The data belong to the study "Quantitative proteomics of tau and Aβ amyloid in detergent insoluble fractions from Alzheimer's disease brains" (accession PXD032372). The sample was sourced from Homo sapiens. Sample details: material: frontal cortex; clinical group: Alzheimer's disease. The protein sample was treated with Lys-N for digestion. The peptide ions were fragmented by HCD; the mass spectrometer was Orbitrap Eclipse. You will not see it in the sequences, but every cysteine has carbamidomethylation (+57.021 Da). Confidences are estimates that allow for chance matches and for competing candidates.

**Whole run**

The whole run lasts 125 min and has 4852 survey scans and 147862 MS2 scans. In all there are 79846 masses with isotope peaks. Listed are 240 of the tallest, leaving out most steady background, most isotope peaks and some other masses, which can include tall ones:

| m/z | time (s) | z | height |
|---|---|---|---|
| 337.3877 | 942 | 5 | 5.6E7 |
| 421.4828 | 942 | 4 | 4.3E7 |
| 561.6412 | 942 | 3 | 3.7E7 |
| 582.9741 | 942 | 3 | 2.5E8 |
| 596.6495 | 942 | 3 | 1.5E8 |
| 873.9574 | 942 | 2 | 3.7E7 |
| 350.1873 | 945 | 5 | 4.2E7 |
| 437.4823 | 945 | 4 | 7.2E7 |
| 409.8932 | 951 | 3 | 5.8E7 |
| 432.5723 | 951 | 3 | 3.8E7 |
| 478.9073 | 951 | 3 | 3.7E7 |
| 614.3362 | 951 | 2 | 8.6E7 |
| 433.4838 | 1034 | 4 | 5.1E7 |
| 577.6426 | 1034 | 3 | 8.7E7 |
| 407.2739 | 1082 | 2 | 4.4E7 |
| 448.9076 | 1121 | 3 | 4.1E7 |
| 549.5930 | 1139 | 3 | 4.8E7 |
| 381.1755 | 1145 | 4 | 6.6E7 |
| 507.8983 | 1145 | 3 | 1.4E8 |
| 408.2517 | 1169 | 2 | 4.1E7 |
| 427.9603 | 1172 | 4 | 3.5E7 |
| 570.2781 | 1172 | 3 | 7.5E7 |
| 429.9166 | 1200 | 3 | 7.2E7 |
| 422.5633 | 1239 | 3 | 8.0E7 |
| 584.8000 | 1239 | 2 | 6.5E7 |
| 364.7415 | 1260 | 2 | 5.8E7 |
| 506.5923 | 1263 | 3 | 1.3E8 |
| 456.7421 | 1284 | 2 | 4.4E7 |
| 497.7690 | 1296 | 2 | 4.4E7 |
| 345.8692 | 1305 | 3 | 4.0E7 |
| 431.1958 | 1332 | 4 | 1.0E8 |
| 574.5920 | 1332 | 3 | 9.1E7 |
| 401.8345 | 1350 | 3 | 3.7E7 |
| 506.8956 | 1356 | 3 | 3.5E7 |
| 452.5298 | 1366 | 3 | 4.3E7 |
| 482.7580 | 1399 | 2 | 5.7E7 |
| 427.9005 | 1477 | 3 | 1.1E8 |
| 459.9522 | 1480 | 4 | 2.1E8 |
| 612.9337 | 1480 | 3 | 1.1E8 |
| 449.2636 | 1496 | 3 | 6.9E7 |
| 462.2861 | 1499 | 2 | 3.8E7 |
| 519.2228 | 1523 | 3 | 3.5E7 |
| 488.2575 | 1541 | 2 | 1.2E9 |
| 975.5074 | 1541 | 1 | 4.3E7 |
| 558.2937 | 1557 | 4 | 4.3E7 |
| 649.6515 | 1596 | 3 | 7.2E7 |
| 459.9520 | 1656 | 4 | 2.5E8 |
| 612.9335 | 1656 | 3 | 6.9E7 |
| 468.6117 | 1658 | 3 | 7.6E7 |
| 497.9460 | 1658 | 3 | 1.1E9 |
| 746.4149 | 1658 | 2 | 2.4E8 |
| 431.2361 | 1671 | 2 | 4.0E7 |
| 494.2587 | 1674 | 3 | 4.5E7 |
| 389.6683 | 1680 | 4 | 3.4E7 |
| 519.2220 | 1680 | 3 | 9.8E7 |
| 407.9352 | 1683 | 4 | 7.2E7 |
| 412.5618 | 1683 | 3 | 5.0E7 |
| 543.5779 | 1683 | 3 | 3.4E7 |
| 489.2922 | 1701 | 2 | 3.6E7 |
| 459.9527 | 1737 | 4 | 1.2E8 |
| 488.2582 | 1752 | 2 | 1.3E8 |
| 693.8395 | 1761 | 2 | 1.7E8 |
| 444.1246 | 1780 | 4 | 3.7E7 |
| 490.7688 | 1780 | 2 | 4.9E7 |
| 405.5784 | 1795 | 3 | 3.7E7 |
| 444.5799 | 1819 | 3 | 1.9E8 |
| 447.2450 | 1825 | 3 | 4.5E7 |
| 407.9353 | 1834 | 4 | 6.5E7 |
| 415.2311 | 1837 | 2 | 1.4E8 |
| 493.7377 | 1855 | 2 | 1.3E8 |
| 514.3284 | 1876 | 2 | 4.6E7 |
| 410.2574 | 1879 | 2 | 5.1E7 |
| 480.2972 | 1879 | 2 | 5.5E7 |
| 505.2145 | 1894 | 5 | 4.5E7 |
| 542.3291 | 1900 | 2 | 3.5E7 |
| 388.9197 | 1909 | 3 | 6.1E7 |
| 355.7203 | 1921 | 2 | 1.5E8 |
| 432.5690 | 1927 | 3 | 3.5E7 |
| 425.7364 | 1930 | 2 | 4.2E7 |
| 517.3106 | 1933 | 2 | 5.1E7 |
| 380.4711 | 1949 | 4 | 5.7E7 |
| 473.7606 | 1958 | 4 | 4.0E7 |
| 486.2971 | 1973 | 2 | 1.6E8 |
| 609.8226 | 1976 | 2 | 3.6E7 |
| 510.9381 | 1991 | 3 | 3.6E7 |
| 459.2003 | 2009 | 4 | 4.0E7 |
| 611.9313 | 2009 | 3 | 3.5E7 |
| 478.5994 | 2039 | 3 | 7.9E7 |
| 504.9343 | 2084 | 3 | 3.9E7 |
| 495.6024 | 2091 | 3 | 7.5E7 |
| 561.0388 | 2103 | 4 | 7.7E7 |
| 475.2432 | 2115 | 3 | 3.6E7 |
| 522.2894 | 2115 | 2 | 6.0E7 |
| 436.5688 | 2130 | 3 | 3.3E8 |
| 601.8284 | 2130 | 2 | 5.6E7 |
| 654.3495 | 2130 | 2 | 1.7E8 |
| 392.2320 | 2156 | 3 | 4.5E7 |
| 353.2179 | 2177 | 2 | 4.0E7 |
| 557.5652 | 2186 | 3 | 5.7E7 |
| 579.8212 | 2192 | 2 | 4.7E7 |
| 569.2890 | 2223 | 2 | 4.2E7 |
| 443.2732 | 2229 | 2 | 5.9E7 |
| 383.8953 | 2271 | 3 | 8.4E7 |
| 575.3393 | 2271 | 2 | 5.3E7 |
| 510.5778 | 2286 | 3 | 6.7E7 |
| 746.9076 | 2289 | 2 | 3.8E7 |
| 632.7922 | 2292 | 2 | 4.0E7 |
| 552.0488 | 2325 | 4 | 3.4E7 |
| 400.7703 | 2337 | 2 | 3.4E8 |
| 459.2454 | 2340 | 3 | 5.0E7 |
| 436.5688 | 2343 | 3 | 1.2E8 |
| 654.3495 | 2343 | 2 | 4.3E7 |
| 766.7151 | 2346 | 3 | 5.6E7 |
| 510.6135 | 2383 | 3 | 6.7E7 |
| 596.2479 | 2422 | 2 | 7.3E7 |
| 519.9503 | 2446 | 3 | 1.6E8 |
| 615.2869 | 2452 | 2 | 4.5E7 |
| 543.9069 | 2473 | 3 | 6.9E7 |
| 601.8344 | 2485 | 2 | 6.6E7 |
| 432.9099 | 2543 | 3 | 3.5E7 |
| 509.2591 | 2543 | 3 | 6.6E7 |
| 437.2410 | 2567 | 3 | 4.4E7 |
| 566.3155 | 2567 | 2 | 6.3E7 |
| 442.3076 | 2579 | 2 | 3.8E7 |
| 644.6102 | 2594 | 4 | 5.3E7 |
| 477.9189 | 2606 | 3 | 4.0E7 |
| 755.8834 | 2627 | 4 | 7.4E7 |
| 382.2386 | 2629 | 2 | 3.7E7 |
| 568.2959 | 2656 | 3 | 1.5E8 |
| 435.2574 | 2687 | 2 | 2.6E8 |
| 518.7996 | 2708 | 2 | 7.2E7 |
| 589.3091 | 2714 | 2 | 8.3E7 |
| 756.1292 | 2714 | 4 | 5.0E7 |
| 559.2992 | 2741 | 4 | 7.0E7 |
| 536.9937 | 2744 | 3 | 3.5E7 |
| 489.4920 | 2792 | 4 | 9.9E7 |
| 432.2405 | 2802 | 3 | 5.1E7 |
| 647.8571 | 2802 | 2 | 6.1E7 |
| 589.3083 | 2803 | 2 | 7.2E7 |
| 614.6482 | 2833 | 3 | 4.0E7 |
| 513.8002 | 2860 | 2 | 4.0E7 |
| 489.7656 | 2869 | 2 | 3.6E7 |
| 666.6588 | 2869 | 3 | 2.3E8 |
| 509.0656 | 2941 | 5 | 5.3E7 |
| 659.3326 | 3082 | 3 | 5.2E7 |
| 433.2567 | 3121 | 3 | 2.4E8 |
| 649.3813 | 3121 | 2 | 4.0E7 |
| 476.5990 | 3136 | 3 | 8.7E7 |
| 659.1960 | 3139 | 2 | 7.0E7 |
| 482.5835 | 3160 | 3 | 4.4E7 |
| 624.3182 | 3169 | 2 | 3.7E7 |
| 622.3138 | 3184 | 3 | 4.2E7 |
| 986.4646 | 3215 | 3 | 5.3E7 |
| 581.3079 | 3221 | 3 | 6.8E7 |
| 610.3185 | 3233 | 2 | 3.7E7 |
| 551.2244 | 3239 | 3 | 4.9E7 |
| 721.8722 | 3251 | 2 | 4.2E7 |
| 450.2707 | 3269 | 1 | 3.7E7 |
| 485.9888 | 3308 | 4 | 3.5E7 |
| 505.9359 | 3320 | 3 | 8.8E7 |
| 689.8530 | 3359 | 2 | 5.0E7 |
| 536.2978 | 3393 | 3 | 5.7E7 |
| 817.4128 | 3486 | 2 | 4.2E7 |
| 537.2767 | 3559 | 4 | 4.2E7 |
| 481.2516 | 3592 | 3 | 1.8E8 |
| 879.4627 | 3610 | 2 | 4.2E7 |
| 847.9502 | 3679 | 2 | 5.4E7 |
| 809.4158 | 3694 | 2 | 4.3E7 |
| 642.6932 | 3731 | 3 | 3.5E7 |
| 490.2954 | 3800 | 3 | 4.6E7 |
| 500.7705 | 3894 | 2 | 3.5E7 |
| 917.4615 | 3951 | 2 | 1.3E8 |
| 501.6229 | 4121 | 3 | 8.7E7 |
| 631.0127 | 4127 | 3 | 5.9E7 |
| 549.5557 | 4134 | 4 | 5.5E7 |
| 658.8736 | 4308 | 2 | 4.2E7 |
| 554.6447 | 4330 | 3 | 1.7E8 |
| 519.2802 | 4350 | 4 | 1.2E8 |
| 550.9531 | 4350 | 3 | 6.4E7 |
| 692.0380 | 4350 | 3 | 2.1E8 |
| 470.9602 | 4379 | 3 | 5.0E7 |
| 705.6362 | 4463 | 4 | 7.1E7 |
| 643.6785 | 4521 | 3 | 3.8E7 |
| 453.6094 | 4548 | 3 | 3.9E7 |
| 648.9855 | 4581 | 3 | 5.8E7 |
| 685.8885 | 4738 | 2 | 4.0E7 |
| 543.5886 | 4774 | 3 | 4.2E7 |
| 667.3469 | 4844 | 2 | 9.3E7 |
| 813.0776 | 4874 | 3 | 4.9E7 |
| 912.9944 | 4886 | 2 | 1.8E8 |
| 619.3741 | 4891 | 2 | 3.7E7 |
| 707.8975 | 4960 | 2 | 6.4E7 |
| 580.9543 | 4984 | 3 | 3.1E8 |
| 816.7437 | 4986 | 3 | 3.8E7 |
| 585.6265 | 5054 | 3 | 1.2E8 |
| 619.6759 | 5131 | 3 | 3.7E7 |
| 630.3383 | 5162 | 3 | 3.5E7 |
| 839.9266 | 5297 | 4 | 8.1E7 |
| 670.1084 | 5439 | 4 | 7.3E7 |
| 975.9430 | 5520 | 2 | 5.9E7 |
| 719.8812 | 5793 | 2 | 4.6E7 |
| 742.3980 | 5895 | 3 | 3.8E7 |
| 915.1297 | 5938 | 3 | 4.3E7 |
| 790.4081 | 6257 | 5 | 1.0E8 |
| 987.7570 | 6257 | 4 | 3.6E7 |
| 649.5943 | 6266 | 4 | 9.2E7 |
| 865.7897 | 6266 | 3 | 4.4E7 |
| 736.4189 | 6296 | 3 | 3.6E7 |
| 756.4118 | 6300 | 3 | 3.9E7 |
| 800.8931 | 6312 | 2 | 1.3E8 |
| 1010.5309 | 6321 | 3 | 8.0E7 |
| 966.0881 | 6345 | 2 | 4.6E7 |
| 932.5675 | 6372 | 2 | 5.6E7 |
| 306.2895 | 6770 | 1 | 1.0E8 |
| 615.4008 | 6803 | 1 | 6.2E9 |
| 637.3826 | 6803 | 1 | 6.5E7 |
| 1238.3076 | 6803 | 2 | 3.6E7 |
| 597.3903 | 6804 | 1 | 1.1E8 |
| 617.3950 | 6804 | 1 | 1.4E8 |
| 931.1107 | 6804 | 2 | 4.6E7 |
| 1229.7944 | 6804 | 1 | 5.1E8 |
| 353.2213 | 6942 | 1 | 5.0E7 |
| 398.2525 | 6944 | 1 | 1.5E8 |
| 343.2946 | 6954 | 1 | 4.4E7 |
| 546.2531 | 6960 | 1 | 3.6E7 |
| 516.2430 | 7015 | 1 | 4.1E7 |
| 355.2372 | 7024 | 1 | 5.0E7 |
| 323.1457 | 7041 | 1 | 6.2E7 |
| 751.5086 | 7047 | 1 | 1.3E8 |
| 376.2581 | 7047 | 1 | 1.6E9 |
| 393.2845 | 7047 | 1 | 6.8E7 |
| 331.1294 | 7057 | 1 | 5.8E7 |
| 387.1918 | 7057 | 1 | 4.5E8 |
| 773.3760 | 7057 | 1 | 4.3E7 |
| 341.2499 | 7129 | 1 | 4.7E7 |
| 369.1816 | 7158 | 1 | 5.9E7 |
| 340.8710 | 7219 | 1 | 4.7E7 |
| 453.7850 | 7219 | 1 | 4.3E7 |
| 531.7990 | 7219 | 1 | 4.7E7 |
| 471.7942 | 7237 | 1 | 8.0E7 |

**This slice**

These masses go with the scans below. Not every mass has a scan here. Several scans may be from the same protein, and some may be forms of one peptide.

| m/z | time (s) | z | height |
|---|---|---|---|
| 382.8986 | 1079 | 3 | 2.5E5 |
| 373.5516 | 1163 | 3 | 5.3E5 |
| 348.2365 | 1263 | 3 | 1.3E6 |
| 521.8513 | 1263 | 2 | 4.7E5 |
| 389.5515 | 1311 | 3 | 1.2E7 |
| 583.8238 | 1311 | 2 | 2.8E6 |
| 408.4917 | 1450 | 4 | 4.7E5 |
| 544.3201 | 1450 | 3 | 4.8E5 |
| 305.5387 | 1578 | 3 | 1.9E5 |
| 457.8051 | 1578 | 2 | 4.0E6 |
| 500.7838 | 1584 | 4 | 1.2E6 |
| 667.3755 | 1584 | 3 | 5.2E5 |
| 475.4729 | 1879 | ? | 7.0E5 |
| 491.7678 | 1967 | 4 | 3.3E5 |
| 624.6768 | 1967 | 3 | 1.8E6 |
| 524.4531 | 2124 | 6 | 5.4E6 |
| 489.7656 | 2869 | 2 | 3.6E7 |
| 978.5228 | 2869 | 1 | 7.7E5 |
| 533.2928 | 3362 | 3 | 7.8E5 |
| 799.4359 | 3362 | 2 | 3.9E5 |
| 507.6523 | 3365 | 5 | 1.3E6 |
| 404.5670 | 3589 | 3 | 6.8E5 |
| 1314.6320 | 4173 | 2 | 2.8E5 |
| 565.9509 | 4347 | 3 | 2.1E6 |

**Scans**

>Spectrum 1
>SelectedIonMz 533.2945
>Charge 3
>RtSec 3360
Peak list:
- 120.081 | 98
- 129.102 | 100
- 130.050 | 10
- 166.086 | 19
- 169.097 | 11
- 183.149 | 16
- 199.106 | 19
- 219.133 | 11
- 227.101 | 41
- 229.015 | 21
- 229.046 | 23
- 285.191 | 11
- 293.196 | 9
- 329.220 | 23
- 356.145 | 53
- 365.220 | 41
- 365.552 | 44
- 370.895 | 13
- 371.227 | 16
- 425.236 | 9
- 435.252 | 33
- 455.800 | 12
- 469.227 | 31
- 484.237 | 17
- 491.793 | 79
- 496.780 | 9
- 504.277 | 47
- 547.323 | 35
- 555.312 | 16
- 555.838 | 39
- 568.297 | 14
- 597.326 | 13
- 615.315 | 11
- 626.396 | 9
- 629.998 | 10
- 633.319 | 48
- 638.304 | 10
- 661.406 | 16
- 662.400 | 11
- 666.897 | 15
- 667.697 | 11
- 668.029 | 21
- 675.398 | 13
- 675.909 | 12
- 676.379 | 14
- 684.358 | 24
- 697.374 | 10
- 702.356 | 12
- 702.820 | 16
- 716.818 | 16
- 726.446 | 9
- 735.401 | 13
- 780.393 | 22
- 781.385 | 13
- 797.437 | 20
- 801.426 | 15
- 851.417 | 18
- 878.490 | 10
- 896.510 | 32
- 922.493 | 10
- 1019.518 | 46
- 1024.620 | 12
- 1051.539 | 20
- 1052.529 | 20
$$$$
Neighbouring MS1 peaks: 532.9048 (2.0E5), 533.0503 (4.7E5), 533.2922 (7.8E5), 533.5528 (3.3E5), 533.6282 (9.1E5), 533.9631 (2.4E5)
Leading candidate: KTVPEELVKPEELS [90%]
From: Pre-mRNA-processing factor 19 (PRPF19, Q9UMS4)
What each peak is:
896.510: b8
684.358: b6
329.220: b3
797.437: b7
555.312: b5
801.426: y7
735.401: y13++
1024.620: b9
702.356: y6
219.133: y2
878.490: b8-H2O
Likely also present: KIQLLRRSDPAAFESRLE, charge 4, m/z 533.05; its peaks: y4 504.277, y5 633.319, y6 780.393, y9 1019.518

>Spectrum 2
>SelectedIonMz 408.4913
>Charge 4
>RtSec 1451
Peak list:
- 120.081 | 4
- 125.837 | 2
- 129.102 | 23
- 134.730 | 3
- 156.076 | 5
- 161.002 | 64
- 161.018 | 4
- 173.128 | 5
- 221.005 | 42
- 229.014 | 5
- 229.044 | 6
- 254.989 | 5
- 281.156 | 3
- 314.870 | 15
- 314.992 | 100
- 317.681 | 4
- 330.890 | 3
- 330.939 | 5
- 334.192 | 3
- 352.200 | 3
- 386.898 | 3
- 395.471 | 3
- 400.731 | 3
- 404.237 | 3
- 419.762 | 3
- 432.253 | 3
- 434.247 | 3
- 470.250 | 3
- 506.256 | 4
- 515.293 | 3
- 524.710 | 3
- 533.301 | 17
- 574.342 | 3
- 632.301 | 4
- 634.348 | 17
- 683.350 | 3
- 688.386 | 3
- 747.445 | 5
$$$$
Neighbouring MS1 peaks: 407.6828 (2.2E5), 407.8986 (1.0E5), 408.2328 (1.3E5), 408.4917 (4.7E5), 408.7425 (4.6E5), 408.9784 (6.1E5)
Leading candidate: KLQDKATVLTTERK [90%]
From: Pre-mRNA-processing factor 19 (PRPF19, Q9UMS4)
What each peak is:
129.102: y1-H2O
634.348: y5
533.301: y4
747.445: y6
317.681: y5++
515.293: y4-H2O
434.247: b8-NH3++
432.253: y3
404.237: precursor-NH3++++
334.192: b6-NH3++

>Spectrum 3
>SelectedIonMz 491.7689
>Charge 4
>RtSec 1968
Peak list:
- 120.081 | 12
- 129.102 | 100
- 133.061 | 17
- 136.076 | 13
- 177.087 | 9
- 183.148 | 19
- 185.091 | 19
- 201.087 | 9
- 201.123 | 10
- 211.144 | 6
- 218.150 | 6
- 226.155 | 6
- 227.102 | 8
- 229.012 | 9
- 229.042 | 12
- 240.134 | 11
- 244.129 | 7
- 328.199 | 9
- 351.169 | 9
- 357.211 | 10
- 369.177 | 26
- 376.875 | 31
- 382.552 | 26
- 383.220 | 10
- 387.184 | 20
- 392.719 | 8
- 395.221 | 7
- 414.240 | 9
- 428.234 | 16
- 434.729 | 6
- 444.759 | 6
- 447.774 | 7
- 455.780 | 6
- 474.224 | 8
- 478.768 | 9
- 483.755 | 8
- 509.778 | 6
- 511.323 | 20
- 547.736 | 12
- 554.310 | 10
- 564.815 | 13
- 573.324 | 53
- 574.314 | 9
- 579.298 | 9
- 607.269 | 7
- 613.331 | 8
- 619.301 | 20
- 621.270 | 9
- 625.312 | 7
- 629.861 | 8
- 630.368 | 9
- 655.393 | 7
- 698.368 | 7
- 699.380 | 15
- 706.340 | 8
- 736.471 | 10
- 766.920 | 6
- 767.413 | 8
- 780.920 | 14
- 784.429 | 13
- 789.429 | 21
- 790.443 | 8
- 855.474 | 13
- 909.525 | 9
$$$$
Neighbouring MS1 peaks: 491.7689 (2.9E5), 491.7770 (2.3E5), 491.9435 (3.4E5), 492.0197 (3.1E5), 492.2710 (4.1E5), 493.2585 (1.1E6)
Leading candidate: KEVPIHRVADISGDTQKA [90%]
From: Staphylococcal nuclease domain-containing protein 1 (SND1, Q7KZF4)
What each peak is:
573.324: b10++
382.552: b10+++
619.301: y6
564.815: b10-NH3++
240.134: b2-H2O
357.211: b3
201.123: y2-NH3
328.199: y3-H2O
630.368: b11++ isotope
706.340: y7
629.861: b11++
218.150: y2

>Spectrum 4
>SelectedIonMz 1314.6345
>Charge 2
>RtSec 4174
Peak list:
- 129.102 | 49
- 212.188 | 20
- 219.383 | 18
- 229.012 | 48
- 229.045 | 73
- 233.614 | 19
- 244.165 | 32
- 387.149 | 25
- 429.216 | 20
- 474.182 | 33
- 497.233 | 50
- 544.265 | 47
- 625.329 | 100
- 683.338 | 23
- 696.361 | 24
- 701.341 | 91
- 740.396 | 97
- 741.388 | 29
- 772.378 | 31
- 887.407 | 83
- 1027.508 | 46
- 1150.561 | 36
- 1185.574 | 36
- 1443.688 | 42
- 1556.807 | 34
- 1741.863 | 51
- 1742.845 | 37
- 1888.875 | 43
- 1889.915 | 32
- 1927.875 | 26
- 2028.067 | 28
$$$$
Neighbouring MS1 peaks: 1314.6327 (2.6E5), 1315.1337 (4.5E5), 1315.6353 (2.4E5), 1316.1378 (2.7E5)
Leading candidate: (carb)-ATNGSKVADGQISTEVSEAPVANDKP [30%]; other [70%]
From: Sodium- and chloride-dependent GABA transporter 1 (SLC6A1, P30531), if the peptide is right
What each peak is:
625.329: y6-H2O
740.396: y7
887.407: b9
1741.863: y17
497.233: internal PVAND
544.265: y5
1027.508: y10
1888.875: b19
1443.688: y14
1185.574: b12
1556.807: y15
244.165: y2
683.338: b7-H2O

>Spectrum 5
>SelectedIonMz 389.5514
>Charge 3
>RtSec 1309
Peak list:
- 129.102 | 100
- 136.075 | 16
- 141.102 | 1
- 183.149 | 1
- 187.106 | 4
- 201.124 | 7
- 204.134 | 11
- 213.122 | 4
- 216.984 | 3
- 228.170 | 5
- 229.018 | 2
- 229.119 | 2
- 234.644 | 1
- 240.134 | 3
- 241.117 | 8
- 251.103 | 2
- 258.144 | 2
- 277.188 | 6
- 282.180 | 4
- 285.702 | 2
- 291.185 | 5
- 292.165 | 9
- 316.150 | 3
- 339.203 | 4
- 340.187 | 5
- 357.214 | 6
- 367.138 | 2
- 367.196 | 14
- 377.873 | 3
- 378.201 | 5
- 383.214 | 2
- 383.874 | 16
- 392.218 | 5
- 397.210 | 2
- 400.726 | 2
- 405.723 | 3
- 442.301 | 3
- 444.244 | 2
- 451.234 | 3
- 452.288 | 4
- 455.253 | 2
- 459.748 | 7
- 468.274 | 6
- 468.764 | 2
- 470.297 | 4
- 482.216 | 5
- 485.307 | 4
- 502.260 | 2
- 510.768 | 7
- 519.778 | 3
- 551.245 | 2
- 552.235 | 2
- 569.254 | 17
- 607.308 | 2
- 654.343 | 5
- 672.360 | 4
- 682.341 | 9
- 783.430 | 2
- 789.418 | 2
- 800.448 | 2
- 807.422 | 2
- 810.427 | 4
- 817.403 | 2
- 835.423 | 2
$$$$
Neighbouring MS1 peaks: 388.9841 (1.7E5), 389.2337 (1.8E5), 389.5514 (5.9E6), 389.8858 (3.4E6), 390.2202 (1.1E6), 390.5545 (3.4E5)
Leading candidate: KEVKLSDYKG [99%]
From: Peroxiredoxin-2 (PRDX2, P32119)
What each peak is:
569.254: y5
136.075: imm. Y
383.874: precursor-NH3+++
367.196: y3
204.134: y2
292.165: internal YK
682.341: y6
241.117: b2-NH3
201.124: internal LS
510.768: y9-H2O++
357.214: b3
468.274: b4-NH3
291.185: b5-NH3++
228.170: internal VK
392.218: b7-NH3++
482.216: y4
340.187: b3-NH3
485.307: b4
810.427: y7
187.106: y2-NH3
470.297: internal EVKL
339.203: b3-H2O
519.778: y9++
240.134: b2-H2O
405.723: y7++
316.150: internal LSD
455.253: y8++
551.245: y5-H2O
552.235: y5-NH3
783.430: b7-NH3
400.726: b7++
397.210: y7-NH3++
444.244: internal KLSD
229.119: internal EV
258.144: b2
800.448: b7
234.644: b4-NH3++

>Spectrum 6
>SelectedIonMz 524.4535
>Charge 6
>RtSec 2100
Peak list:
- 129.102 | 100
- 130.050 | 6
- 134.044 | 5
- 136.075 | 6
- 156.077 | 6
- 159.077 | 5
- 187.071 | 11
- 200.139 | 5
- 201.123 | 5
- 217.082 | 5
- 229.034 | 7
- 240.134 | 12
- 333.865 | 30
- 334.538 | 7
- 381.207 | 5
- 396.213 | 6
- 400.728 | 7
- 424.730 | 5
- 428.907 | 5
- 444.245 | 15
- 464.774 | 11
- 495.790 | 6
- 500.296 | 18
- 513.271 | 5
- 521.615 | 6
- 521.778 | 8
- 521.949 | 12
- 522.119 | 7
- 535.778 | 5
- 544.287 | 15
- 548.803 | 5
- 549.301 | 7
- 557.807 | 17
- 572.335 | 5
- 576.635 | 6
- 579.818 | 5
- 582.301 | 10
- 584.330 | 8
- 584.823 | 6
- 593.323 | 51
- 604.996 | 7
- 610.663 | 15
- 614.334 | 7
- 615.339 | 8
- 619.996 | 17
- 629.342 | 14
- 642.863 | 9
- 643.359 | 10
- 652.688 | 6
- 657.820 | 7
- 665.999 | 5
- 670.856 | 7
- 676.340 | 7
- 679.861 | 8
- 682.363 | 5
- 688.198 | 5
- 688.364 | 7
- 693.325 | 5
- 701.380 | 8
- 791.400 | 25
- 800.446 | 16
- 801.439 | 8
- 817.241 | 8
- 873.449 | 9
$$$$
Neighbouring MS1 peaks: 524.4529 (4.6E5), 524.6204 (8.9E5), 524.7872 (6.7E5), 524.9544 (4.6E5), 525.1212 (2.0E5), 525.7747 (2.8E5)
Leading candidate: KREQMERRLRTWLERELDALRTQQ [60%]; other [40%]
From: Angiomotin-like protein 1 (AMOTL1, Q8IY63), if the peptide is right
What each peak is:
557.807: b8++
521.949: precursor-NH3^6 2nd isotope
521.778: precursor-NH3^6 isotope
615.339: y10++
679.861: y11++
614.334: b9++
522.119: precursor-NH3^6 3rd isotope
670.856: y11-H2O++
549.301: b8-H2O++ isotope
130.050: y1-NH3
521.615: precursor-NH3^6
548.803: b8-H2O++

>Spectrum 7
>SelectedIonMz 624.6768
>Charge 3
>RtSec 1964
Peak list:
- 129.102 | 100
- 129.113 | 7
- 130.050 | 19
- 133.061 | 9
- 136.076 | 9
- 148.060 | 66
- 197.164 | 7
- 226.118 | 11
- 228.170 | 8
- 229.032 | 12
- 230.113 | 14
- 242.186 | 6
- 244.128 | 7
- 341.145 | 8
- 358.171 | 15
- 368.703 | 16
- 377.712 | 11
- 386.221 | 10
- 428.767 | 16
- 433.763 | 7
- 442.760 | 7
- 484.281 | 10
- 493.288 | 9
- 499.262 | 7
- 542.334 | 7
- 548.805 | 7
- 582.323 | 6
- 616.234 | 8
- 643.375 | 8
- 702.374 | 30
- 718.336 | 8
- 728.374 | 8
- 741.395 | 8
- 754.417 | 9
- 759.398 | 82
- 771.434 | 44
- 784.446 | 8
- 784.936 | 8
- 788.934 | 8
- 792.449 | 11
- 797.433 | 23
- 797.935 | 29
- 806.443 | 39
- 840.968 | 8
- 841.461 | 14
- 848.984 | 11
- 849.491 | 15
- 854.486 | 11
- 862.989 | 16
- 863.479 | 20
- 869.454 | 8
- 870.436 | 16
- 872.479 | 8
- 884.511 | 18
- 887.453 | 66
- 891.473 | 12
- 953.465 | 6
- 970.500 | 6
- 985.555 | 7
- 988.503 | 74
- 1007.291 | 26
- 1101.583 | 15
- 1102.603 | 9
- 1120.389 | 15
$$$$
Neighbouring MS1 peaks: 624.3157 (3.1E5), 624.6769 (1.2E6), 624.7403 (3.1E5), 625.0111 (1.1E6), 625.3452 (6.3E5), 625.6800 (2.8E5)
Leading candidate: KVKDATQITQGPRSTIE [99%]
From: Neural cell adhesion molecule L1 (L1CAM, P32004)
What each peak is:
759.398: y7
988.503: y9
148.060: y1
887.453: y8
771.434: b7
806.443: b15++
702.374: y6
797.935: b15-NH3++
797.433: b15-H2O++
130.050: y1-H2O
884.511: b8
870.436: y8-NH3
862.989: b16++
1101.583: y10
230.113: internal TQ
854.486: b16-NH3++
377.712: b7-NH3++
386.221: b7++
484.281: b9-H2O++
754.417: b7-NH3
493.288: b9++
872.479: y16++
228.170: b2
741.395: y7-H2O
643.375: b6
869.454: y8-H2O
542.334: b5
442.760: b8++
548.805: b10-NH3++
433.763: b8-H2O++
129.113: imm. R
985.555: b9
244.128: internal KD
970.500: y9-H2O

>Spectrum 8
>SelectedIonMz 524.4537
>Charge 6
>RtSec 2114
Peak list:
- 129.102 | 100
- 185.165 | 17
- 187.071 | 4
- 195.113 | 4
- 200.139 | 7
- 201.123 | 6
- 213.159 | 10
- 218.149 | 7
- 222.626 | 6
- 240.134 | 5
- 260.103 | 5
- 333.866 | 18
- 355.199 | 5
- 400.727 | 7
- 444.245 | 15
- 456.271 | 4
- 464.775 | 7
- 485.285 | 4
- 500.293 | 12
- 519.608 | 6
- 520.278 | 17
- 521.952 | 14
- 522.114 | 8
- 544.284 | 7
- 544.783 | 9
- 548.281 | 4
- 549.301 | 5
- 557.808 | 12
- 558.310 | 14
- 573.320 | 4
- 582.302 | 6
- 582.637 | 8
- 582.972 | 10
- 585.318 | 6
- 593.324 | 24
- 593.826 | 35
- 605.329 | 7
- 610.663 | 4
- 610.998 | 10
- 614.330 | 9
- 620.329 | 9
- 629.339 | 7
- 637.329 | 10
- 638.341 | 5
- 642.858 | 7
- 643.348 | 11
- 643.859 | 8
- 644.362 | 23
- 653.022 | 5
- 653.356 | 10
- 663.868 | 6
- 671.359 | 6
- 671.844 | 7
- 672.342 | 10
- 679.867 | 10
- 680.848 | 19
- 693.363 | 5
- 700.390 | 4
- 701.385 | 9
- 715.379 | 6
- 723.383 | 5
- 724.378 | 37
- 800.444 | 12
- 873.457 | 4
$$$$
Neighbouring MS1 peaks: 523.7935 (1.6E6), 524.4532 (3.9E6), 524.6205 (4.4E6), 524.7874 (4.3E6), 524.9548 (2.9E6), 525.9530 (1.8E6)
Leading candidate: KREQMERRLRTWLERELDALRTQQ [40%]; RDRKRRSRSRDRRNRDQRSASRDR [5%]; other [55%]
The fragments do not clearly separate these candidates.
From: Angiomotin-like protein 1 (AMOTL1, Q8IY63), if the peptide is right
What each peak is, taking the likeliest candidate:
558.310: b8++ isotope
557.808: b8++
679.867: y11++
614.330: b9++
605.329: b9-H2O++
638.341: b14+++

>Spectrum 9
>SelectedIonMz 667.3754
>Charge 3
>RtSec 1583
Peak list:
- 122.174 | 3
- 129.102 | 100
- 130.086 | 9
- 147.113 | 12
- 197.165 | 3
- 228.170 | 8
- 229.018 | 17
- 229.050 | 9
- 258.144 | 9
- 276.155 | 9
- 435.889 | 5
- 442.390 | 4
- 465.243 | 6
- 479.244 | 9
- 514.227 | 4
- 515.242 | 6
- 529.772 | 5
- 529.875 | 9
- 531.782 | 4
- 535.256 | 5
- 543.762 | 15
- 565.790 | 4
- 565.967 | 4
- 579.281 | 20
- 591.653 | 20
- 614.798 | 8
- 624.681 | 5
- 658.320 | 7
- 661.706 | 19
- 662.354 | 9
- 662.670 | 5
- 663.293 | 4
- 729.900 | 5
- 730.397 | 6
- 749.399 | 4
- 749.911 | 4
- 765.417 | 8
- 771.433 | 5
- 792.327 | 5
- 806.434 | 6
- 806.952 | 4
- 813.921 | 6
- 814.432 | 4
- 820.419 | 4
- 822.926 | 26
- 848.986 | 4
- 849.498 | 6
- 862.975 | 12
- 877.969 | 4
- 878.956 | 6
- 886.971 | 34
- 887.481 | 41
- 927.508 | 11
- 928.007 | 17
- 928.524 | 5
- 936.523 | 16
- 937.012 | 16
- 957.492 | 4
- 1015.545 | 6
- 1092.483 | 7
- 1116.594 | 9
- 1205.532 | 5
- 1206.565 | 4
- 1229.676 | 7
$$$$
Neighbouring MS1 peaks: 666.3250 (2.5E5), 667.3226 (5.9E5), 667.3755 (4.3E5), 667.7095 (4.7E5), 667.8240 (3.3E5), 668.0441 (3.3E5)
Against scan 7, the neutral mass is about 128.10 Da heavier. Recurring here: scan 7's b2, b7, b15++ and b16++. Moved by the same mass: scan 7's y1 to 276.155 (y2 here), y7 to 887.481 (y8 here), y8 to 1015.545 (y9 here), y9 to 1116.594 (y10 here), y10 to 1229.676 (y11 here).
Leading candidate: KVKDATQITQGPRSTIEK [99%]
From: Neural cell adhesion molecule L1 (L1CAM, P32004)
What each peak is:
129.102: y1-H2O
887.481: y8
886.971: y16++
822.926: y15++
591.653: y16+++
661.706: precursor-NH3+++
928.007: y17-NH3++
936.523: y17++
147.113: y1
862.975: b16++
927.508: b17++
1116.594: y10
130.086: y1-NH3
258.144: y2-H2O
276.155: y2
228.170: b2
765.417: y14++
1229.676: y11
813.921: y15-H2O++
1015.545: y9
806.434: b15++
730.397: y13++ isotope
729.900: y13++
771.433: b7
877.969: y16-H2O++
814.432: y15-NH3++

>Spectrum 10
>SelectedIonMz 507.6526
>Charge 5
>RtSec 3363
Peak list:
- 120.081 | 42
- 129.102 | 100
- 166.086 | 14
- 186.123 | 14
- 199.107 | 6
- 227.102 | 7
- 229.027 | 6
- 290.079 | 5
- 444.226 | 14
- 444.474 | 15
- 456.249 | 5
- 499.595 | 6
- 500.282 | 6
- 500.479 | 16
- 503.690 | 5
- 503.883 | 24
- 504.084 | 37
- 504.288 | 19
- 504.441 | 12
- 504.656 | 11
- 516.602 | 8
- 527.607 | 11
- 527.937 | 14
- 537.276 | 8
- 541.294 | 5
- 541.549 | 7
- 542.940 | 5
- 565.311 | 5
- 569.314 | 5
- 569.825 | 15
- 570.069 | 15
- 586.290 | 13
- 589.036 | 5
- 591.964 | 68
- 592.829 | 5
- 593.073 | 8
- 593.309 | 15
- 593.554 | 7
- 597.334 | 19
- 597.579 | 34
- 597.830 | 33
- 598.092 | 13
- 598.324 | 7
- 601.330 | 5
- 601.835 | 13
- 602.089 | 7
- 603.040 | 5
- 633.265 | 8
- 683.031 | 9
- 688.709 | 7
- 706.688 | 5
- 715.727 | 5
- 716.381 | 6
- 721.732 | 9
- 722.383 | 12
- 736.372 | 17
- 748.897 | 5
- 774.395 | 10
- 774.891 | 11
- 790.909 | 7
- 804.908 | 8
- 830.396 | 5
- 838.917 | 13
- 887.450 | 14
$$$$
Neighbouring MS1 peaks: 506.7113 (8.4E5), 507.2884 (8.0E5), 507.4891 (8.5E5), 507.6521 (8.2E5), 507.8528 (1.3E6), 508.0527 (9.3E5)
Leading candidate: KCEASGKPEVQFRWTRDGVHF [90%]
From: Neural cell adhesion molecule L1 (L1CAM, P32004)
What each peak is:
591.964: y14+++
120.081: imm. F
166.086: y1
887.450: y14++
838.917: y13++
774.891: y12++ isotope
774.395: y12++
633.265: b6
516.602: y12+++
830.396: y13-NH3++

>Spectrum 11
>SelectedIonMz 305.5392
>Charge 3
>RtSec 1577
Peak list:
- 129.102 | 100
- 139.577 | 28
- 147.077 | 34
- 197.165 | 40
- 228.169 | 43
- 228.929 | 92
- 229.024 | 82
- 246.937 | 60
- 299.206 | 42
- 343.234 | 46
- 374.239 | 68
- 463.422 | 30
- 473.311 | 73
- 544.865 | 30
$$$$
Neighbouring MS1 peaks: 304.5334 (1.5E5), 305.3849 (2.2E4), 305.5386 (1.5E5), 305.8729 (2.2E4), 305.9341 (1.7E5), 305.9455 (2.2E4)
Leading candidate: KTLVVKVQ [95%]
From: Sodium- and chloride-dependent GABA transporter 1 (SLC6A1, P30531)
What each peak is:
473.311: y4
374.239: y3
343.234: b3
147.077: y1

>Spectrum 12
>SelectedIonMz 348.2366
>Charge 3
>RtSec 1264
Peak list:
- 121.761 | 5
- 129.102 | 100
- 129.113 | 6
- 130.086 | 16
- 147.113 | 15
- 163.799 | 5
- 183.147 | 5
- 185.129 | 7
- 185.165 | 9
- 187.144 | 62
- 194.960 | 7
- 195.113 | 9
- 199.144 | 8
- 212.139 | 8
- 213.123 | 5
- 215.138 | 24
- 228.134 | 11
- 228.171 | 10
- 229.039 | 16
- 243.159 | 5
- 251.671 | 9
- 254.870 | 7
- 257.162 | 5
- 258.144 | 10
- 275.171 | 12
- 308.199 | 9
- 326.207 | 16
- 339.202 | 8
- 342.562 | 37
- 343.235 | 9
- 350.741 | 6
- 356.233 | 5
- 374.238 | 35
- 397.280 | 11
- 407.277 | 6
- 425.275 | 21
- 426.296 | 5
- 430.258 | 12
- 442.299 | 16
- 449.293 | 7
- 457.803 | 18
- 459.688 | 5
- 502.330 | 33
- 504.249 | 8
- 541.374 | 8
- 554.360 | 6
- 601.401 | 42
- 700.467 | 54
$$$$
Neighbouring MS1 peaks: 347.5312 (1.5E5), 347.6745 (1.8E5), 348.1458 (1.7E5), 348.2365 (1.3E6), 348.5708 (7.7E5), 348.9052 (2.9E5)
Relative to scan 11, the neutral mass is about 128.09 Da heavier. Shared peaks include scan 11's b3. Shifted by that mass: that scan's y1 to 275.171 (y2 here), y3 to 502.330 (y4 here), y4 to 601.401 (y5 here).
Leading candidate: KTLVVKVQK [99%]
From: Sodium- and chloride-dependent GABA transporter 1 (SLC6A1, P30531)
What each peak is:
129.102: y1-H2O
187.144: internal TL-CO
700.467: y6
601.401: y5
342.562: precursor-NH3+++
374.238: y3
502.330: y4
215.138: internal TL
425.275: b4-NH3
457.803: y8++
326.207: b3-NH3
130.086: y1-NH3
442.299: b4
147.113: y1
275.171: y2
228.134: internal VQ
258.144: y2-NH3
228.171: internal VK
251.671: y4++
343.235: b3
212.139: b2-H2O
199.144: internal VV
541.374: b5
449.293: y8-NH3++
407.277: y7++
350.741: y6++
257.162: y2-H2O
213.123: b2-NH3
243.159: y4-NH3++

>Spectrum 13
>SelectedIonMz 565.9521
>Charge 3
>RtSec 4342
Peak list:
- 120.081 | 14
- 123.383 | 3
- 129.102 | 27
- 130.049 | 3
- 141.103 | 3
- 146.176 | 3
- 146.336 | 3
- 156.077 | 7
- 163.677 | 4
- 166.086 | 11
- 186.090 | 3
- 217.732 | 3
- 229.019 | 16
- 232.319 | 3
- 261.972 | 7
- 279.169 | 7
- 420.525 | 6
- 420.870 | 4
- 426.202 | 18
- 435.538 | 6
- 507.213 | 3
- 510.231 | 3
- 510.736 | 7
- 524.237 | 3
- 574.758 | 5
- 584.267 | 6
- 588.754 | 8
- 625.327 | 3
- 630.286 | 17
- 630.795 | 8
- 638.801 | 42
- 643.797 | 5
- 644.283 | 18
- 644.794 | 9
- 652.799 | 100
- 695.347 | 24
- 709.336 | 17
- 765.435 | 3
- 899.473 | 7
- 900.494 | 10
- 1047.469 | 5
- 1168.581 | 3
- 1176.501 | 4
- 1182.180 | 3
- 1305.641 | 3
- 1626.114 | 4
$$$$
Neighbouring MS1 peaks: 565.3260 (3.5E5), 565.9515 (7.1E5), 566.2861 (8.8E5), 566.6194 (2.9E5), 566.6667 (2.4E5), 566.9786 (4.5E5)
Leading candidate: KEGQCNFRFHILF [90%]
From: Neural cell adhesion molecule L1 (L1CAM, P32004)
What each peak is:
652.799: b10++
426.202: b4-NH3
644.283: b10-NH3++
709.336: b11++
120.081: imm. F
166.086: y1
279.169: y2
510.736: b8++
584.267: b9++
643.797: b10-H2O++

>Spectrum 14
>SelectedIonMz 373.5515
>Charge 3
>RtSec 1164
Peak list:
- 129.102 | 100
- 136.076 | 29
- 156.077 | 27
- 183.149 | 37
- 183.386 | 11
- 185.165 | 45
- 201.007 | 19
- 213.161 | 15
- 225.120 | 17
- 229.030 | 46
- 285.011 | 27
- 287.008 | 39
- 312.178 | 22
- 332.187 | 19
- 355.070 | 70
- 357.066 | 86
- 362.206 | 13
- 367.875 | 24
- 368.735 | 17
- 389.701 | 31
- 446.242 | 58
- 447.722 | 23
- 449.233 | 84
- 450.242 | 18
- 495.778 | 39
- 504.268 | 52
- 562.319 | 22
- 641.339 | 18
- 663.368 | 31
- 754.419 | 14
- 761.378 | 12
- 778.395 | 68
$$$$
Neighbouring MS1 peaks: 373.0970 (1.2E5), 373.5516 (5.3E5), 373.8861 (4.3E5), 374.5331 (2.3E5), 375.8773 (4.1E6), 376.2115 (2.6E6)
Leading candidate: KVIDTLHRH [99%]
From: Damage-control phosphatase ARMT1 (ARMT1, Q9H993)
What each peak is:
449.233: y3
778.395: y6
446.242: y7++
185.165: internal VI-CO
495.778: y8++
663.368: y5
389.701: y6++
156.077: y1
367.875: precursor-NH3+++
562.319: y4
312.178: y2
332.187: y5++
225.120: y3++
213.161: internal VI

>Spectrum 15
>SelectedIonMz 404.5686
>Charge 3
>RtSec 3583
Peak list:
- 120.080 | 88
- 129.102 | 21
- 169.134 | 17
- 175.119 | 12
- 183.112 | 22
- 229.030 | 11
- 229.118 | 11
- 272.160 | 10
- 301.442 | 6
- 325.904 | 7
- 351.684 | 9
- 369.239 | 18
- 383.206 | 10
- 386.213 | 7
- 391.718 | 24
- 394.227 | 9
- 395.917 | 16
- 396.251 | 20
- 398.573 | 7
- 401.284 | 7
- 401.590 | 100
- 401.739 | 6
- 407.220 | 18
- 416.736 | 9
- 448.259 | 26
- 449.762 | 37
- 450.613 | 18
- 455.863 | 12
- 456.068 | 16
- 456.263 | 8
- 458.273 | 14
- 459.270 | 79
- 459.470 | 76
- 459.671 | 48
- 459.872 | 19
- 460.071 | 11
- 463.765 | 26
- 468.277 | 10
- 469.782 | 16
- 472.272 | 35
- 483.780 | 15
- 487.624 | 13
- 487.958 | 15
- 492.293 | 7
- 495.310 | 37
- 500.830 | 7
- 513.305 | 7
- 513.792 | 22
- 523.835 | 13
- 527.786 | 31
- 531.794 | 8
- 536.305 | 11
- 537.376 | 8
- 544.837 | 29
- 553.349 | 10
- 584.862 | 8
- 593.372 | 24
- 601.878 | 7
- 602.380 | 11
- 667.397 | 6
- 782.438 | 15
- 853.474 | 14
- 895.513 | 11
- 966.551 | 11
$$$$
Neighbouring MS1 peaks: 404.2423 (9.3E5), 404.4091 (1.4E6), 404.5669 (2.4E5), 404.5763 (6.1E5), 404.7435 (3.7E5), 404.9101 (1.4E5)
Leading candidate: KWRPVDLAQV [90%]
From: Neural cell adhesion molecule L1 (L1CAM, P32004)
What each peak is:
448.259: b7++
391.718: b6++
483.780: b8++
782.438: b6
229.118: y2-NH3
966.551: b8
895.513: b7
383.206: b6-NH3++
667.397: b5

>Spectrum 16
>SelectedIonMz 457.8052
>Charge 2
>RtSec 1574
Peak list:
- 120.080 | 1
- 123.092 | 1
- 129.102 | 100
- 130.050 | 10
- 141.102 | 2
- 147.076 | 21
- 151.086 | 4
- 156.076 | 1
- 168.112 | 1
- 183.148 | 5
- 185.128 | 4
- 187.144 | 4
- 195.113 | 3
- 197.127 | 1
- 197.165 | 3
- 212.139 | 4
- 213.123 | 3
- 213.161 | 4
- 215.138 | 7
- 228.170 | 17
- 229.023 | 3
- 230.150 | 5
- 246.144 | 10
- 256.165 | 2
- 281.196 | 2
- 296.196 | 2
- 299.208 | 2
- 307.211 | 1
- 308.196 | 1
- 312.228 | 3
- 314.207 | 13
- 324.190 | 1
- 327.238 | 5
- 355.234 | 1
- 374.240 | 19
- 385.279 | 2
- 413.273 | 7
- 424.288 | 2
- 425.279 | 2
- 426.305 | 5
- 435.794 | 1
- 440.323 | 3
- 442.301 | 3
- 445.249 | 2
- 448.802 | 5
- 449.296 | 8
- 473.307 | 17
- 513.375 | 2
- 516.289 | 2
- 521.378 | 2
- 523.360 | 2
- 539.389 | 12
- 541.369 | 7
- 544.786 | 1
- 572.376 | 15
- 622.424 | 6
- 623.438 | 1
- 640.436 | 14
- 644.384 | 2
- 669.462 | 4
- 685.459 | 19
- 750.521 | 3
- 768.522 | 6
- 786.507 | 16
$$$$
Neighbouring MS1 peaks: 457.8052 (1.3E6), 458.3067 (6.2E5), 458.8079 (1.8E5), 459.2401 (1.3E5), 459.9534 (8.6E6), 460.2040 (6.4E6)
The same neutral mass as scan 11, in a different charge state and at about the same time. Recurring here: that scan's y1, y3 and y4.
Leading candidate: KTLVVKVQ [99%]
From: Sodium- and chloride-dependent GABA transporter 1 (SLC6A1, P30531)
What each peak is:
147.076: y1
685.459: y6
374.240: y3
473.307: y4
228.170: internal VK
786.507: y7
572.376: y5
314.207: internal TLV
246.144: y2
130.050: y1-NH3
449.296: precursor-NH3++
541.369: b5
215.138: internal TL
413.273: internal TLVV
327.238: internal VVK
426.305: internal VVKV
448.802: precursor-H2O++
230.150: b2
213.161: internal LV
669.462: b6
212.139: b2-H2O
187.144: internal TL-CO
440.323: internal LVVK
213.123: b2-NH3
750.521: b7-H2O
312.228: internal LVV
442.301: b4
296.196: internal TLV-H2O
424.288: b4-H2O
523.360: b5-H2O
513.375: a5
425.279: b4-NH3
197.127: internal TL-H2O

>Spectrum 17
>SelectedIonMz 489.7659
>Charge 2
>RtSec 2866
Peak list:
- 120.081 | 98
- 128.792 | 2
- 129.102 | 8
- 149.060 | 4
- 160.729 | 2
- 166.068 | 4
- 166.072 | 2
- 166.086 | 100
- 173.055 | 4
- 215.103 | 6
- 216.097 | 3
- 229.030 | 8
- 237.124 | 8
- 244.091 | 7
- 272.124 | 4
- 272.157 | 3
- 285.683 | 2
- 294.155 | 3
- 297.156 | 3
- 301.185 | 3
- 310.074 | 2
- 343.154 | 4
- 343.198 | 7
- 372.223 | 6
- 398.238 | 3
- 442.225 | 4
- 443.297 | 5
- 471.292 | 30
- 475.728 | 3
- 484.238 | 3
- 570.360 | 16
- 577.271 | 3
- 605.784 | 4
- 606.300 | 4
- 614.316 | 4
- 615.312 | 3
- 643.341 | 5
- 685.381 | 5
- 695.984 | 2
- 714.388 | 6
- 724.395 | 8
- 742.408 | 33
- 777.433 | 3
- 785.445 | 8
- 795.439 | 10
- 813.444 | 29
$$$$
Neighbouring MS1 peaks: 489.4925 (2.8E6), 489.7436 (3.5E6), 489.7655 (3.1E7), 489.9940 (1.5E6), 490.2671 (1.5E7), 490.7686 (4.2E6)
Leading candidate: KATAVVDGAF [99%]
From: Peroxiredoxin-2 (PRDX2, P32119)
What each peak is:
166.086: y1
120.081: imm. F
742.408: b8
471.292: b5
813.444: b9
570.360: b6
795.439: b9-H2O
237.124: y2
724.395: b8-H2O
785.445: a9
343.198: b7++
244.091: internal DGA
372.223: b4
215.103: internal VD
685.381: b7
443.297: a5
272.124: internal VDG
173.055: internal DG
272.157: internal TAV
301.185: b3
285.683: b6++

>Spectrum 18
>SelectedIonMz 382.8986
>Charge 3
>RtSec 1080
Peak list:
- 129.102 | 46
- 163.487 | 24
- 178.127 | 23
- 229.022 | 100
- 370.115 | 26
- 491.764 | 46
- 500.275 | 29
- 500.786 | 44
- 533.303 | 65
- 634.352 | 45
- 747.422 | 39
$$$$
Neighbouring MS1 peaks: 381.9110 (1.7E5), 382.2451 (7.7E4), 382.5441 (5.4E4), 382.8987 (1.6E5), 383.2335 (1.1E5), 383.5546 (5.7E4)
Leading candidate: KATVLTTERK [90%]
From: Pre-mRNA-processing factor 19 (PRPF19, Q9UMS4)
What each peak is:
533.303: y4
129.102: y1-H2O
634.352: y5
500.786: b9++
747.422: y6

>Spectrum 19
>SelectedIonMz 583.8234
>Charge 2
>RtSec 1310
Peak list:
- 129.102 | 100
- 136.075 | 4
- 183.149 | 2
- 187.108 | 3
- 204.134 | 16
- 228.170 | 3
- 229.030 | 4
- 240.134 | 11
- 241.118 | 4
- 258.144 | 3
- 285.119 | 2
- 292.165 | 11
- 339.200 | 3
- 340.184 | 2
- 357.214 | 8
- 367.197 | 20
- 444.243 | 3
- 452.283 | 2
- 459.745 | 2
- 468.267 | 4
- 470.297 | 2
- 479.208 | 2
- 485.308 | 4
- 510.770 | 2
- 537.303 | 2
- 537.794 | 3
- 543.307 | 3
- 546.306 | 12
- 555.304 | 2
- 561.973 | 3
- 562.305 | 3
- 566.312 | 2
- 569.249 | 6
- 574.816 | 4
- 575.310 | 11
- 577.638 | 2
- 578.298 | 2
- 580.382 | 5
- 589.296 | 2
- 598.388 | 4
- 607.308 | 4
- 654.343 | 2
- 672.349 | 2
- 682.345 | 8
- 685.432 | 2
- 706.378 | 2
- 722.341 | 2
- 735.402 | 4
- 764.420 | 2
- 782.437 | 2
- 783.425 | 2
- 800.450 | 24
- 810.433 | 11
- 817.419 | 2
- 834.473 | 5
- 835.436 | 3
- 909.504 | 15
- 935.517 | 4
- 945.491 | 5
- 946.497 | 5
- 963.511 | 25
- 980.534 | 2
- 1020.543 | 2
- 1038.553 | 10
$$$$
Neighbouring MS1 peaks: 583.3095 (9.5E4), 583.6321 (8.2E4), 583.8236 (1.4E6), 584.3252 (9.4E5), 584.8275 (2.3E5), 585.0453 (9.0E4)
Same neutral mass as scan 5, at another charge and at about the same time. Shared peaks include that scan's b3, b4, b7, y2, y3, y5, y6 and y7.
Leading candidate: KEVKLSDYKG [99%]
From: Peroxiredoxin-2 (PRDX2, P32119)
What each peak is:
963.511: b8
800.450: b7
367.197: y3
204.134: y2
909.504: y8
546.306: b9++
240.134: b2-H2O
575.310: precursor-NH3++
810.433: y7
292.165: internal YK
1038.553: y9
357.214: b3
682.345: y6
569.249: y5
580.382: b5-H2O
946.497: b8-NH3
945.491: b8-H2O
935.517: a8
136.075: imm. Y
485.308: b4
241.118: b2-NH3
598.388: b5
574.816: precursor-H2O++
444.243: internal KLSD
537.794: b9-NH3++
258.144: b2
187.108: y2-NH3
228.170: internal VK
339.200: b3-H2O
783.425: b7-NH3
782.437: b7-H2O
340.184: b3-NH3
1020.543: y9-H2O
685.432: b6
510.770: y9-H2O++
470.297: internal EVKL
537.303: b9-H2O++

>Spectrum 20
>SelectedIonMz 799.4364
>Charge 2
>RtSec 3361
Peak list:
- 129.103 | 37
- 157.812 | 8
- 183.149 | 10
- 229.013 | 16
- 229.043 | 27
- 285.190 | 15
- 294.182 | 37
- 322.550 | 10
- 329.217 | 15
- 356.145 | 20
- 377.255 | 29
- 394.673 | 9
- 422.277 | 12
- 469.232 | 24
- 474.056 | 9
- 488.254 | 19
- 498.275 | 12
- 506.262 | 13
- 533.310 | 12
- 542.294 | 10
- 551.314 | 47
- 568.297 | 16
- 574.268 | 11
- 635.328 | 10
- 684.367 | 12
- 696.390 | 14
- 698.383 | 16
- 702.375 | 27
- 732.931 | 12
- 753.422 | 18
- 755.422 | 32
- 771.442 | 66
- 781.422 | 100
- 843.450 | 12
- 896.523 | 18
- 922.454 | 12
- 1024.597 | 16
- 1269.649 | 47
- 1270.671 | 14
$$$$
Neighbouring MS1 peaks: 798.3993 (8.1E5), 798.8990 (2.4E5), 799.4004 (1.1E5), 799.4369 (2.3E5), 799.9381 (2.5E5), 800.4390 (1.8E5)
Leading candidate: KTVPEELVKPEELS [90%]
From: Pre-mRNA-processing factor 19 (PRPF19, Q9UMS4)
What each peak is:
1269.649: y11
1024.597: b9
329.217: b3
574.268: y5
635.328: y11++

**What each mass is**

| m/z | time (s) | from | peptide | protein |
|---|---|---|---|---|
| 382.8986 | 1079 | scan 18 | KATVLTTERK | PRPF19 |
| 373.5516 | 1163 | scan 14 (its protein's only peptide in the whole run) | KVIDTLHRH | ARMT1 (rests on one peptide) |
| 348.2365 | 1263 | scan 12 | KTLVVKVQK | SLC6A1 |
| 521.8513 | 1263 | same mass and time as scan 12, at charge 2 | KTLVVKVQK | SLC6A1 |
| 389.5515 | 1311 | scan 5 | KEVKLSDYKG | PRDX2 |
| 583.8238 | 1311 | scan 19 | KEVKLSDYKG | PRDX2 |
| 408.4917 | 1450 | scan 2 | KLQDKATVLTTERK | PRPF19 |
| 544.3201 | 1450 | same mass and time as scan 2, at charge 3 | KLQDKATVLTTERK | PRPF19 |
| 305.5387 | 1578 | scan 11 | KTLVVKVQ | SLC6A1 |
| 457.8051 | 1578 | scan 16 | KTLVVKVQ | SLC6A1 |
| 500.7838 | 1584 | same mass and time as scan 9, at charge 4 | KVKDATQITQGPRSTIEK | L1CAM |
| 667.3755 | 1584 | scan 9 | KVKDATQITQGPRSTIEK | L1CAM |
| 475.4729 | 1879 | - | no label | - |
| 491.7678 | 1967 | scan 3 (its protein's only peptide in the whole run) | KEVPIHRVADISGDTQKA | SND1 (rests on one peptide) |
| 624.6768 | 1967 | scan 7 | KVKDATQITQGPRSTIE | L1CAM |
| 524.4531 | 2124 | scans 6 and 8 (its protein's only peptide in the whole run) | KREQMERRLRTWLERELDALRTQQ (uncertain) | AMOTL1, if the peptide is right (rests on one peptide) |
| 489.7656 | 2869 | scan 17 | KATAVVDGAF | PRDX2 |
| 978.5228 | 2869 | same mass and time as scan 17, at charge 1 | KATAVVDGAF | PRDX2 |
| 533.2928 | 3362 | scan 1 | KTVPEELVKPEELS | PRPF19 |
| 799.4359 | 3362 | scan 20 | KTVPEELVKPEELS | PRPF19 |
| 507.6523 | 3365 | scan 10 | KCEASGKPEVQFRWTRDGVHF | L1CAM |
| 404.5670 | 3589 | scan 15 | KWRPVDLAQV | L1CAM |
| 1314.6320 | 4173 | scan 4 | (carb)-ATNGSKVADGQISTEVSEAPVANDKP (only a guess) | SLC6A1, if the peptide is right |
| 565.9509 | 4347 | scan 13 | KEGQCNFRFHILF | L1CAM |

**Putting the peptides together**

- Scans 1, 2, 18 and 20: 3 peptides of Pre-mRNA-processing factor 19 (PRPF19, Q9UMS4). These scans cover residues 175-188 and 192-205 of its 504 residues.
- Scans 5, 17 and 19: 2 peptides of Peroxiredoxin-2 (PRDX2, P32119). These scans cover residues 16-35 of its 198 residues.
- Scans 7, 9, 10, 13 and 15: 5 peptides of Neural cell adhesion molecule L1 (L1CAM, P32004). These scans cover residues 56-76, 513-530, 832-841 and 1039-1051 of its 1257 residues.
- Scans 11, 12 and 16: 2 peptides of Sodium- and chloride-dependent GABA transporter 1 (SLC6A1, P30531). These scans cover residues 28-36 of its 599 residues. Scan 4 may belong here too.